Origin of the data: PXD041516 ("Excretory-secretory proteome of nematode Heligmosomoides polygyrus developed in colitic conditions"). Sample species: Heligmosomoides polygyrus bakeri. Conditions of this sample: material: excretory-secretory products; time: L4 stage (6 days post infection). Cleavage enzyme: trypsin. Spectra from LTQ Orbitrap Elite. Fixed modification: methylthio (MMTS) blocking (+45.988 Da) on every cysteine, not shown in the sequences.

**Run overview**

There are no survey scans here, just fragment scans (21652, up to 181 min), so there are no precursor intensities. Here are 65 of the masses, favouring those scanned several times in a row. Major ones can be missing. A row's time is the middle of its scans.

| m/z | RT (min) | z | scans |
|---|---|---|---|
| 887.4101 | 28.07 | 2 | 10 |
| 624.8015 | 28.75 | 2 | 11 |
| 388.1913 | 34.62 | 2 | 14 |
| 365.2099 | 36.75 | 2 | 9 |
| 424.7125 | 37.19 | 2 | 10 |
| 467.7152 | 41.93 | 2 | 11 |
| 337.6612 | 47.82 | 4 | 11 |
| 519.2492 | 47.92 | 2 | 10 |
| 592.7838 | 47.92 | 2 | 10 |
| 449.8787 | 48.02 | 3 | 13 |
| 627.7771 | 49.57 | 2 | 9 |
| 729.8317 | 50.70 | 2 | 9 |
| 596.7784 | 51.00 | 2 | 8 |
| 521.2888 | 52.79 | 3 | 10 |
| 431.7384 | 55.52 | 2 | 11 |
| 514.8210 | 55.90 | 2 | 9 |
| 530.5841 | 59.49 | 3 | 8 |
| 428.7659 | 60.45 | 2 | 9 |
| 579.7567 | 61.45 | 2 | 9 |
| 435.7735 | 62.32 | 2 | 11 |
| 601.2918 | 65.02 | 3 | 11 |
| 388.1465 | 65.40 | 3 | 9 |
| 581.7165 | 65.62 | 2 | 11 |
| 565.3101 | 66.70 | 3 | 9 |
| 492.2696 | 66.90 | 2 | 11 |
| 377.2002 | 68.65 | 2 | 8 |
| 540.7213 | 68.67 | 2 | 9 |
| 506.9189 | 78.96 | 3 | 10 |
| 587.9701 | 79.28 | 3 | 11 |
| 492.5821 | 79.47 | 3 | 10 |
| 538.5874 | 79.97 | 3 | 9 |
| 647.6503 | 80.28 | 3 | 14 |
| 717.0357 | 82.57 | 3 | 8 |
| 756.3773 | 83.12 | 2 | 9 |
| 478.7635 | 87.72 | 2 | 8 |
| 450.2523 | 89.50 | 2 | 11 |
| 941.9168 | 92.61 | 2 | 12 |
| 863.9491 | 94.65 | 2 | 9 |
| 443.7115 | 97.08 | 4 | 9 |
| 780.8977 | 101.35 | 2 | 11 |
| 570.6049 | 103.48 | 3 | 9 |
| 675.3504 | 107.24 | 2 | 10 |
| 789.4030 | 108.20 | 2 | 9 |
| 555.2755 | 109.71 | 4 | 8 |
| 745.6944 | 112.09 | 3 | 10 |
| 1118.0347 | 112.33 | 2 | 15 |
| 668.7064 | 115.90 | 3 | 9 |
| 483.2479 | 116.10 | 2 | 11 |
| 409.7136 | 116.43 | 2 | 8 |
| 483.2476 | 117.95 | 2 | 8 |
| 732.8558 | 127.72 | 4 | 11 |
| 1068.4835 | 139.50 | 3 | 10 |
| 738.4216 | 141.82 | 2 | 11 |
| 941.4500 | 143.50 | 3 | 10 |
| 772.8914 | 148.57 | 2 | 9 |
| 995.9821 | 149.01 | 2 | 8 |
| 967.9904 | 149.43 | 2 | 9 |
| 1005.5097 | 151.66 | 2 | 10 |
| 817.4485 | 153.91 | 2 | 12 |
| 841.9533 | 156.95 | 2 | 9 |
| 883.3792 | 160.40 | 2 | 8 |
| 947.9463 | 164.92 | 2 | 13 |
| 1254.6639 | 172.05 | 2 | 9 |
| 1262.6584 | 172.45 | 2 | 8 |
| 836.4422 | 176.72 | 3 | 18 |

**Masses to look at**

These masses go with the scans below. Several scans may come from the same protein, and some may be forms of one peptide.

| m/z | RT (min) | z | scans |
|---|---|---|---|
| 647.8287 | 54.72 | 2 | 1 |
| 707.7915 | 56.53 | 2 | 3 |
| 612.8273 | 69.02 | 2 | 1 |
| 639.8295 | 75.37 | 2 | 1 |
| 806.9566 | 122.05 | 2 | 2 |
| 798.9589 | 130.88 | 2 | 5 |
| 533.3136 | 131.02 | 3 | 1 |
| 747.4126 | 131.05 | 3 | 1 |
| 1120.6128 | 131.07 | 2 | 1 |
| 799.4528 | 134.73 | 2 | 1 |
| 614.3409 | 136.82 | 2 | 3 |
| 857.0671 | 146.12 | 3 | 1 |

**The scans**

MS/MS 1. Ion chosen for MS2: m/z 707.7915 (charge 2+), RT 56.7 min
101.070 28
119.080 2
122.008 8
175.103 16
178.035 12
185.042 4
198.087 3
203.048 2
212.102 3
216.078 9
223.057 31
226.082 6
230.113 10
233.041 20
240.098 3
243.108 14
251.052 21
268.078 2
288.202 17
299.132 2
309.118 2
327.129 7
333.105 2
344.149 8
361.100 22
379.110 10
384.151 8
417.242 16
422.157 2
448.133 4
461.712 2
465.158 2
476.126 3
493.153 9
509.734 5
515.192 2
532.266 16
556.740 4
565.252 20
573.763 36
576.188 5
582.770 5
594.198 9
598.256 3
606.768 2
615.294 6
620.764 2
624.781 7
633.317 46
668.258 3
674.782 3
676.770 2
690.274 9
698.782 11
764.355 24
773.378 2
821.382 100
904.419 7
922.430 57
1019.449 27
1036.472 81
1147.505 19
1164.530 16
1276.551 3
Call: CTQNTGMTDELR 0.99
Source protein: SCP domain-containing protein (HPBE_LOCUS4590, A0A3P8APZ8)
Peaks accounted for: immonium Q = 101.070, a1 = 122.008, internal-TQ-H2O = 212.102, a2 = 223.057, internal-TQ = 230.113, b2-H2O = 233.041, internal-QN = 243.108, b2 = 251.052, y2 = 288.202, b3-H2O = 361.100, b3 = 379.110, y3 = 417.242, a4 = 465.158, b4-NH3 = 476.126, b4 = 493.153, y9-H2O²⁺ = 509.734, y4 = 532.266, y10-H2O²⁺ = 573.763, b5-H2O = 576.188, y10²⁺ = 582.770, b5 = 594.198, y11-NH3²⁺ = 624.781, y5 = 633.317, precursor-H2O²⁺ = 698.782, y6 = 764.355, y7 = 821.382, y8-H2O = 904.419, y8 = 922.430, y9-NH3 = 1019.449, y9 = 1036.472, y10-NH3 = 1147.505, y10 = 1164.530

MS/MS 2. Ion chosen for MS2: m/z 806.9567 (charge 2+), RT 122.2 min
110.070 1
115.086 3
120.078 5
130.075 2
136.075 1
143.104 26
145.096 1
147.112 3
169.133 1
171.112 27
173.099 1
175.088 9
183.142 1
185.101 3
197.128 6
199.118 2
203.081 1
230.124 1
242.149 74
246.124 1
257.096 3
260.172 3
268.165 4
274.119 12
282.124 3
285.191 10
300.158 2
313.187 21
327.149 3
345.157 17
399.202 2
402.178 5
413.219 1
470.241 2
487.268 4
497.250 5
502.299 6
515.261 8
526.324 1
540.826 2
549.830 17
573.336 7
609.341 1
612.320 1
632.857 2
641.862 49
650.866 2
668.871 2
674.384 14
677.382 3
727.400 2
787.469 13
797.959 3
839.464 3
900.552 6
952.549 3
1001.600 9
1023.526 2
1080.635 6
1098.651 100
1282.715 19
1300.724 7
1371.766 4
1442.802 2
Call: GIAAW(+15.99)PTLLTANQLK 0.90
Source protein: SCP domain-containing protein (HPBE_LOCUS4590, A0A3P8APZ8)
Peaks accounted for: y1 = 147.112, b2 = 171.112, b3 = 242.149, internal-AW(+15.99)-CO = 246.124, internal-AW(+15.99) = 274.119, a4 = 285.191, b4 = 313.187, internal-AAW(+15.99) = 345.157, a5 = 487.268, b5-H2O = 497.250, y4 = 502.299, b5 = 515.261, internal-PTLLT = 526.324, y10-H2O²⁺ = 540.826, y10²⁺ = 549.830, y5 = 573.336, b6 = 612.320, y11-H2O²⁺ = 641.862, y11²⁺ = 650.866, y6 = 674.384, y12-H2O²⁺ = 677.382, y7 = 787.469, precursor-H2O²⁺ = 797.959, y8 = 900.552, y9 = 1001.600, y10-H2O = 1080.635, y10 = 1098.651, y11-H2O = 1282.715, y11 = 1300.724, y12 = 1371.766, y13 = 1442.802

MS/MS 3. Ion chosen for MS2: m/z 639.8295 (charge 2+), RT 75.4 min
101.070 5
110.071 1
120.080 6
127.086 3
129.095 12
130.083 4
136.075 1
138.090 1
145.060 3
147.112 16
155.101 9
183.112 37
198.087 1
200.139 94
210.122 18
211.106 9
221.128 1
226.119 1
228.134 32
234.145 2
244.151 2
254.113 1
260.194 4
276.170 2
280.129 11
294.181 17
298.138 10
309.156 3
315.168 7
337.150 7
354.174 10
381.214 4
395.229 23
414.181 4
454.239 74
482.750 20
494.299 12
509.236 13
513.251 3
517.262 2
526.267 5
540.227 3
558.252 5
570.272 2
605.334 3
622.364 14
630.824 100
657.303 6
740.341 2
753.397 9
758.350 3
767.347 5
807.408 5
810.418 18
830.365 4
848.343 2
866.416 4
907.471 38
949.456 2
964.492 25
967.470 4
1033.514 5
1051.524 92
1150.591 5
Call: QVSGPGMQVTFK 0.99
Source protein: SCP domain-containing protein (HPBE_LOCUS4590, A0A3P8APZ8)
Peaks accounted for: a1 = 101.070, immonium F = 120.080, internal-SG = 145.060, y1 = 147.112, a2 = 200.139, b2-H2O = 210.122, b2-NH3 = 211.106, b2 = 228.134, y2-H2O = 276.170, y2 = 294.181, b3-NH3 = 298.138, b3 = 315.168, b4-H2O = 354.174, y3 = 395.229, internal-PGMQ = 414.181, y8²⁺ = 454.239, y9²⁺ = 482.750, y4 = 494.299, b6-NH3 = 509.236, internal-PGMQV = 513.251, y10-H2O²⁺ = 517.262, b6 = 526.267, y5-NH3 = 605.334, precursor-H2O²⁺ = 630.824, b7 = 657.303, y6 = 753.397, b8-H2O = 767.347, y7 = 810.418, b9-H2O = 866.416, y8 = 907.471, y9 = 964.492, b10-H2O = 967.470, y10-H2O = 1033.514, y10 = 1051.524, y11 = 1150.591

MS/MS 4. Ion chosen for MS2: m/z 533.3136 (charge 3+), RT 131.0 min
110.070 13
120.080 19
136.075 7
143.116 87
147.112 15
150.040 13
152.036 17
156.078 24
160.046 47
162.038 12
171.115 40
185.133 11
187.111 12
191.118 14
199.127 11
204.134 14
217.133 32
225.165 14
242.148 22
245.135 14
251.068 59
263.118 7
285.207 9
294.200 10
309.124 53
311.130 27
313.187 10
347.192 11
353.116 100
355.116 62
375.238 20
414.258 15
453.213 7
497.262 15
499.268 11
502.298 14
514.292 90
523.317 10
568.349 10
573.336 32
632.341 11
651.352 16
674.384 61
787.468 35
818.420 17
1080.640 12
Call: GIAAWPTLLTANQLK as its M+1 isotope 0.90
Source protein: SCP domain-containing protein (HPBE_LOCUS4590, A0A3P8APZ8)
Peaks accounted for: a2 = 143.116, y1 = 147.112, b2 = 171.115, b3 = 242.148, b4 = 313.187, b5 = 499.268, y4 = 502.298, y5 = 573.336, y6 = 674.384, y7 = 787.468, y10-H2O = 1080.640

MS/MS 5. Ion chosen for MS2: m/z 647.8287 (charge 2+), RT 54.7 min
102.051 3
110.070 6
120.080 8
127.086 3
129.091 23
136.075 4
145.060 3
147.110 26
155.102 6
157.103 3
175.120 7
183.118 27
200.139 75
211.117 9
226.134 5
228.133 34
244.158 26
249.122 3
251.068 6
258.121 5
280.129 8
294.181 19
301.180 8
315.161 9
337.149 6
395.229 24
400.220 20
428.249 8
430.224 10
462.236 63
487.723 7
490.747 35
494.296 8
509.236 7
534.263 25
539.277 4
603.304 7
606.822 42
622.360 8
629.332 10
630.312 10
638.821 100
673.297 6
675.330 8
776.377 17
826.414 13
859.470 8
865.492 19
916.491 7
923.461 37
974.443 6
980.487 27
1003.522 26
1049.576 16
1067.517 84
Against scan 3, the neutral mass is about 16.00 Da heavier. The peaks in common include that scan's b2, y1, y2, y3 and y4. Moved by the same mass, divided by the ion's charge: that scan's b7 to 673.297, y7 to 826.414, y8 to 923.461, y8²⁺ to 462.236, y9 to 980.487.
Call: QVSGPGM(+15.99)QVTFK 0.99
Source protein: SCP domain-containing protein (HPBE_LOCUS4590, A0A3P8APZ8)
Peaks accounted for: immonium F = 120.080, internal-SG = 145.060, y1 = 147.110, a2 = 200.139, b2 = 228.133, internal-TF = 249.122, y2 = 294.181, y3 = 395.229, y8²⁺ = 462.236, y9²⁺ = 490.747, y4 = 494.296, b6-NH3 = 509.236, y10²⁺ = 534.263, y5 = 622.360, precursor-H2O²⁺ = 638.821, b7 = 673.297, y7 = 826.414, y8-CH4SO = 859.470, y9-CH4SO = 916.491, y8 = 923.461, y9 = 980.487, y10-CH4SO = 1003.522, y10 = 1067.517

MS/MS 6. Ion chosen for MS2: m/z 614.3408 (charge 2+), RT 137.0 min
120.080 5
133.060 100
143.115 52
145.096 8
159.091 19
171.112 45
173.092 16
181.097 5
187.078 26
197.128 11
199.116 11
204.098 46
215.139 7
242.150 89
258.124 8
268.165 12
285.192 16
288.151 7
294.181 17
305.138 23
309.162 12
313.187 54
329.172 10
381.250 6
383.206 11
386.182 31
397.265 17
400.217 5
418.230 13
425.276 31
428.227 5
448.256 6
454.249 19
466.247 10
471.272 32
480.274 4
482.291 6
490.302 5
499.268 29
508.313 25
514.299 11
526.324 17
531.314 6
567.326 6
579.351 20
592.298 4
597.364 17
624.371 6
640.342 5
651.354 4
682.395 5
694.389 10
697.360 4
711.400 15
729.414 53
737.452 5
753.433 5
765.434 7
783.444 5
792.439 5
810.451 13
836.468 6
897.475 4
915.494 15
Compared with scan 2, the neutral mass is about 385.23 Da lighter. Recurring here: that scan's b2, b3 and b4. Moved by the same mass: scan 2's y11 to 915.494 (y8 here).
Call: GIAAWPTLLTAN 0.99
Source protein: SCP domain-containing protein (HPBE_LOCUS4590, A0A3P8APZ8)
Peaks accounted for: y1 = 133.060, a2 = 143.115, internal-TA-CO = 145.096, immonium W = 159.091, b2 = 171.112, internal-TA = 173.092, internal-TL-H2O = 197.128, y2 = 204.098, internal-TL = 215.139, b3 = 242.150, internal-AW = 258.124, a4 = 285.192, b4 = 313.187, y4-H2O = 400.217, y4 = 418.230, internal-PTLL = 425.276, a5 = 471.272, b5 = 499.268, internal-PTLLT = 526.324, y5 = 531.314, internal-PTLLTA = 597.364, b7 = 697.360, y7-H2O = 711.400, y7 = 729.414, b8-H2O = 792.439, b8 = 810.451, y8-H2O = 897.475, y8 = 915.494

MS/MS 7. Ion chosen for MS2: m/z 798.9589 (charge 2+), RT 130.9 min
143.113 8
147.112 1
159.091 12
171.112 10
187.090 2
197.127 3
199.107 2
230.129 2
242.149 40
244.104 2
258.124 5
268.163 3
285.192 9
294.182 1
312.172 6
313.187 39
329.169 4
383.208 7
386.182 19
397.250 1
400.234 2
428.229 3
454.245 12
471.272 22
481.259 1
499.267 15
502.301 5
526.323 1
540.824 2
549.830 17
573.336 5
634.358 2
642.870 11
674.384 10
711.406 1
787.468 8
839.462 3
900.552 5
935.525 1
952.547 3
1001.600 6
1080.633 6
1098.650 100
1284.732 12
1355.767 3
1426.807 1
Against scan 2, this peptide measures about 16.00 Da lighter. The peaks in common include that scan's y4, y5, y6, y7, y8, y9, y10 and y10²⁺. Shifted by that mass, divided by the ion's charge: that scan's b5 to 499.267, y11 to 1284.732, y11²⁺ to 642.870, y12 to 1355.767, y13 to 1426.807.
Call: GIAAWPTLLTANQLK 0.99
Source protein: SCP domain-containing protein (HPBE_LOCUS4590, A0A3P8APZ8)
Peaks accounted for: y1 = 147.112, immonium W = 159.091, b2 = 171.112, internal-PT = 199.107, internal-AW-CO = 230.129, b3 = 242.149, internal-AW = 258.124, a4 = 285.192, b4 = 313.187, a5 = 471.272, b5-H2O = 481.259, b5 = 499.267, y4 = 502.301, internal-PTLLT = 526.323, y10-H2O²⁺ = 540.824, y10²⁺ = 549.830, y5 = 573.336, y11-NH3²⁺ = 634.358, y11²⁺ = 642.870, y6 = 674.384, y7 = 787.468, y8 = 900.552, y9 = 1001.600, y10-H2O = 1080.633, y10 = 1098.650, y11 = 1284.732, y12 = 1355.767, y13 = 1426.807

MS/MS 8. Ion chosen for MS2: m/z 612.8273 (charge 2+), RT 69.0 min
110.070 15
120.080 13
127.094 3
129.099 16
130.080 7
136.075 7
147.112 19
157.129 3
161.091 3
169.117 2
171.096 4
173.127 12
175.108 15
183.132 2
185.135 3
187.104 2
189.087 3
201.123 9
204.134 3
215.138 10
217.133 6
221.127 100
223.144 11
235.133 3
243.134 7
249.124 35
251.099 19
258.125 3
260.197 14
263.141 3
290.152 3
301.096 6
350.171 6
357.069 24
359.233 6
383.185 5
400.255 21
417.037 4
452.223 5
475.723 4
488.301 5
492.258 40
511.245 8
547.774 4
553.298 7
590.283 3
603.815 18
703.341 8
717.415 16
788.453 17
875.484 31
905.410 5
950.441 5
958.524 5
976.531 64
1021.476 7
Call: TFTSATQEIVK 0.98
Source protein: SCP domain-containing protein (HPBE_LOCUS4590, A0A3P8APZ8)
Peaks accounted for: immonium F = 120.080, y1 = 147.112, internal-TS-CO = 161.091, internal-TS = 189.087, internal-EI-CO = 215.138, a2 = 221.127, internal-EI = 243.134, b2 = 249.124, b3 = 350.171, y10-H2O²⁺ = 553.298, precursor-H2O²⁺ = 603.815, y6 = 717.415, y7 = 788.453, y8 = 875.484, y9-H2O = 958.524, y9 = 976.531

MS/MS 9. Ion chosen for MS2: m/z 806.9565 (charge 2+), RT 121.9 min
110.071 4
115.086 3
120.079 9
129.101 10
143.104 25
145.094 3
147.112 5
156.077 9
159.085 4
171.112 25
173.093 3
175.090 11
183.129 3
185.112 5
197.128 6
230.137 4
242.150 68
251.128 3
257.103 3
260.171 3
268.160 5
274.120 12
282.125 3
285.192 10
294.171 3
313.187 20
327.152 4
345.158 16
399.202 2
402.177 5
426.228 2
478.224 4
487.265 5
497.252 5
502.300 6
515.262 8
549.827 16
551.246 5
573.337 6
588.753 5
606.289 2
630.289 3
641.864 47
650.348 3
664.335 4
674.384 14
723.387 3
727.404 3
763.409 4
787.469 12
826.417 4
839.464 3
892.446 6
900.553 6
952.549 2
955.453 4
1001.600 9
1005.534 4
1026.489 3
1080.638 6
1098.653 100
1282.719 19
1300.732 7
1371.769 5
Same precursor as scan 2 and at about the same time. Shared peaks include that scan's y6, y7, y8, y9, y10, y10²⁺, y11 and y12.
Call: GIAAW(+15.99)PTLLTANQLK 0.90
Source protein: SCP domain-containing protein (HPBE_LOCUS4590, A0A3P8APZ8)
Peaks accounted for: y1-H2O = 129.101, y1 = 147.112, b2 = 171.112, internal-TA = 173.093, b3 = 242.150, internal-AW(+15.99) = 274.120, a4 = 285.192, b4 = 313.187, internal-AAW(+15.99) = 345.158, a5 = 487.265, b5-H2O = 497.252, y4 = 502.300, b5 = 515.262, y10²⁺ = 549.827, y5 = 573.337, y11-H2O²⁺ = 641.864, y6 = 674.384, y7 = 787.469, y8 = 900.553, y9 = 1001.600, y10-H2O = 1080.638, y10 = 1098.653, y11-H2O = 1282.719, y11 = 1300.732, y12 = 1371.769

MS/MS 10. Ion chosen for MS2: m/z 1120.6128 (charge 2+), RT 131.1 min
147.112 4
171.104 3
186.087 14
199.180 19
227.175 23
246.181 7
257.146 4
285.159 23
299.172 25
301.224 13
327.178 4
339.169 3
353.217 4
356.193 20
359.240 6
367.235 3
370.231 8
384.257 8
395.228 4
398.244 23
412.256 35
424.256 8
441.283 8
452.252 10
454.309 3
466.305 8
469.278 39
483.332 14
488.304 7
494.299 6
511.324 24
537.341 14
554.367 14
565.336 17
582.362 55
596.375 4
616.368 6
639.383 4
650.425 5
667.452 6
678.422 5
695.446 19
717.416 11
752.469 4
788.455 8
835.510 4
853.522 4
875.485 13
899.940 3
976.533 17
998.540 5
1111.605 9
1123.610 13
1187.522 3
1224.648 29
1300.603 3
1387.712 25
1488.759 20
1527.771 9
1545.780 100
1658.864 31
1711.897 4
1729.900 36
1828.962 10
Compared with scan 8, the neutral mass is about 1015.57 Da heavier. Recurring here: scan 8's y1, y6, y7, y8 and y9.
Call: LIGQVAIGTYTFTSATQEIVK 0.99
Source protein: SCP domain-containing protein (HPBE_LOCUS4590, A0A3P8APZ8)
Peaks accounted for: y1 = 147.112, internal-GQ = 186.087, a2 = 199.180, b2 = 227.175, y2 = 246.181, internal-IGQ = 299.172, internal-GQVA = 356.193, b4-NH3 = 395.228, b4 = 412.256, a5 = 483.332, y4 = 488.304, b5-NH3 = 494.299, b5 = 511.324, a6 = 554.367, b6-NH3 = 565.336, b6 = 582.362, y5 = 616.368, a7 = 667.452, b7-NH3 = 678.422, b7 = 695.446, y6 = 717.416, b8 = 752.469, y7 = 788.455, b9-H2O = 835.510, b9 = 853.522, y8 = 875.485, y9 = 976.533, precursor-H2O²⁺ = 1111.605, y10 = 1123.610, y11 = 1224.648, y12 = 1387.712, y13 = 1488.759, y14-H2O = 1527.771, y14 = 1545.780, y15 = 1658.864, y16-H2O = 1711.897, y16 = 1729.900, y17 = 1828.962

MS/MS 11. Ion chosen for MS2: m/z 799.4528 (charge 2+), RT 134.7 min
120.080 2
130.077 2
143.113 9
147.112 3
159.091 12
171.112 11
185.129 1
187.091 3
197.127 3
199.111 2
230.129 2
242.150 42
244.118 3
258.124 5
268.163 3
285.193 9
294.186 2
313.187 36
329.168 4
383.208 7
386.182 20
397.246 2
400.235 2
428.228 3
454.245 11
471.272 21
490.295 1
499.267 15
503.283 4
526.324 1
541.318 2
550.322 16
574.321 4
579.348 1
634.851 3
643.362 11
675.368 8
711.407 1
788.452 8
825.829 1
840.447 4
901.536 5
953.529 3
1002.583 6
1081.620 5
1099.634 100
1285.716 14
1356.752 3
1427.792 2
Against scan 7, the neutral mass is about 0.99 Da heavier. Recurring here: scan 7's b2, b3, b4, b5 and y1. Moved by the same mass: that scan's y4 to 503.283, y5 to 574.321, y6 to 675.368, y7 to 788.452, y8 to 901.536.
Call: GIAAWPTLLTANQ(+0.98)LK 0.50 or GIAAWPTLLTAN(+0.98)QLK 0.45
The doubt is over which residue is modified.
Source protein: SCP domain-containing protein (HPBE_LOCUS4590, A0A3P8APZ8)
Peaks accounted for (best match): y1 = 147.112, immonium W = 159.091, b2 = 171.112, internal-IA = 185.129, internal-AW-CO = 230.129, b3 = 242.150, internal-AW = 258.124, a4 = 285.193, b4 = 313.187, a5 = 471.272, b5 = 499.267, y4 = 503.283, internal-PTLLT = 526.324, y10-H2O²⁺ = 541.318, y10²⁺ = 550.322, y5 = 574.321, y11-NH3²⁺ = 634.851, y11²⁺ = 643.362, y6 = 675.368, y7 = 788.452, y8 = 901.536, y9 = 1002.583, y10-H2O = 1081.620, y10 = 1099.634, y11 = 1285.716, y12 = 1356.752, y13 = 1427.792

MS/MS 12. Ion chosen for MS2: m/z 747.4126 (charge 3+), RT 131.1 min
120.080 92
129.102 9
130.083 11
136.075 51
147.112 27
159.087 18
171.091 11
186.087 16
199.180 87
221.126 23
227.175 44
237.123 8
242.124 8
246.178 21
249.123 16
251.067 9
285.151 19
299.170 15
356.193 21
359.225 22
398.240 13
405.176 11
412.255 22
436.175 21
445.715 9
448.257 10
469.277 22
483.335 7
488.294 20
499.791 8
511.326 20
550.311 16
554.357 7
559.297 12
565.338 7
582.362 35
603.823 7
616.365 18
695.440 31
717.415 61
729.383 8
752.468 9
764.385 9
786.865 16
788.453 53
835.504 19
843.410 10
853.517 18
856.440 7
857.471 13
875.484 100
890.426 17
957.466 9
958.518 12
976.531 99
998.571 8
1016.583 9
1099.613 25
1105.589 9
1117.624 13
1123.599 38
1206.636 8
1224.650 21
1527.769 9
Same neutral mass as scan 10, at another charge and at about the same time. Recurring here: that scan's y2, y5, y6, y7, y8, y9, y10 and y11.
Call: LIGQVAIGTYTFTSATQEIVK 0.99
Source protein: SCP domain-containing protein (HPBE_LOCUS4590, A0A3P8APZ8)
Peaks accounted for: immonium F = 120.080, y1-H2O = 129.102, immonium Y = 136.075, y1 = 147.112, internal-GQ = 186.087, a2 = 199.180, internal-TF-CO = 221.126, b2 = 227.175, y2 = 246.178, internal-TF = 249.123, internal-IGQ = 299.170, internal-GQVA = 356.193, internal-IGQV = 398.240, b4 = 412.255, b5 = 511.326, b6-NH3 = 565.338, b6 = 582.362, y11-H2O²⁺ = 603.823, y5 = 616.365, b7 = 695.440, y6 = 717.415, b8 = 752.468, y14-H2O²⁺ = 764.385, y7 = 788.453, b9-H2O = 835.504, b9 = 853.517, y16-H2O²⁺ = 856.440, y8-H2O = 857.471, y8 = 875.484, y9-H2O = 958.518, y9 = 976.531, b10-H2O = 998.571, b10 = 1016.583, b11-H2O = 1099.613, y10-H2O = 1105.589, b11 = 1117.624, y10 = 1123.599, y11-H2O = 1206.636, y11 = 1224.650, y14-H2O = 1527.769

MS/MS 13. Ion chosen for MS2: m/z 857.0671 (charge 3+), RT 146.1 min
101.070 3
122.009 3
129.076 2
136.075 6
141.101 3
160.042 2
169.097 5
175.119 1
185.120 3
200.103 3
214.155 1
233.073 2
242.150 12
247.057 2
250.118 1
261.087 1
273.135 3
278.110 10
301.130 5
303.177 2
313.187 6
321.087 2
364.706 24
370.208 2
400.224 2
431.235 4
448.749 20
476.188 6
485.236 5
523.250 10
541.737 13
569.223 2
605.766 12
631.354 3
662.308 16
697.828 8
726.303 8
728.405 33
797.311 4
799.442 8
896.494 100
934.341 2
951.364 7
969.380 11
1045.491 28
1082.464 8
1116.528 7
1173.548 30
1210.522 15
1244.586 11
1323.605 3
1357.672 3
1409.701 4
Call: YNCGLEATAIQLAGACPAPSIQAGR as its M+2 isotope 0.99
Source protein: SCP domain-containing protein (HPBE_LOCUS4590, A0A3P8APZ8)
Peaks accounted for: immonium Q = 101.070, immonium Y = 136.075, internal-PA-CO = 141.101, internal-PA = 169.097, y1 = 175.119, internal-QA = 200.103, internal-IQ-CO = 214.155, internal-IQ = 242.150, internal-CP = 247.057, a2 = 250.118, b2-NH3 = 261.087, b2 = 278.110, y3 = 303.177, internal-AIQ = 313.187, y7²⁺ = 364.706, internal-QLAG = 370.208, y8²⁺ = 400.224, y4 = 431.235, y9²⁺ = 448.749, y10²⁺ = 523.250, y6 = 631.354, y7 = 728.405, y8 = 799.442, y9 = 896.494, b9-H2O = 951.364, b9 = 969.380, y10 = 1045.491, b10 = 1082.464, y11 = 1116.528, y12 = 1173.548, b11 = 1210.522, y13 = 1244.586, b12 = 1323.605, y14 = 1357.672

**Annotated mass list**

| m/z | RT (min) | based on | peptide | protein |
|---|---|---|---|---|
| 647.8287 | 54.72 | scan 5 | QVSGPGM(+15.99)QVTFK | SCP domain-containing protein (A0A3P8APZ8) |
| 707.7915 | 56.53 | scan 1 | CTQNTGMTDELR | SCP domain-containing protein (A0A3P8APZ8) |
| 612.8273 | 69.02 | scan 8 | TFTSATQEIVK | SCP domain-containing protein (A0A3P8APZ8) |
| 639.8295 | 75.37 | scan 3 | QVSGPGMQVTFK | SCP domain-containing protein (A0A3P8APZ8) |
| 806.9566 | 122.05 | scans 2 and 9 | GIAAW(+15.99)PTLLTANQLK | SCP domain-containing protein (A0A3P8APZ8) |
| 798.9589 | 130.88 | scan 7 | GIAAWPTLLTANQLK | SCP domain-containing protein (A0A3P8APZ8) |
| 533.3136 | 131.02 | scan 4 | GIAAWPTLLTANQLK as its M+1 isotope | SCP domain-containing protein (A0A3P8APZ8) |
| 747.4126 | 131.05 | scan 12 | LIGQVAIGTYTFTSATQEIVK | SCP domain-containing protein (A0A3P8APZ8) |
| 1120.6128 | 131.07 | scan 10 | LIGQVAIGTYTFTSATQEIVK | SCP domain-containing protein (A0A3P8APZ8) |
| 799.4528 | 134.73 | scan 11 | GIAAWPTLLTANQ(+0.98)LK (site uncertain) | SCP domain-containing protein (A0A3P8APZ8) |
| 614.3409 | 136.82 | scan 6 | GIAAWPTLLTAN | SCP domain-containing protein (A0A3P8APZ8) |
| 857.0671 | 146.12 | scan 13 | YNCGLEATAIQLAGACPAPSIQAGR as its M+2 isotope | SCP domain-containing protein (A0A3P8APZ8) |

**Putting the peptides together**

- Scans 1, 2, 3, 4, 5, 6, 7, 8, 9, 10, 11, 12 and 13: 7 peptides of SCP domain-containing protein (HPBE_LOCUS4590, A0A3P8APZ8). These scans cover residues 106-120, 221-232, 270-315 and 323-334 of its 410 residues.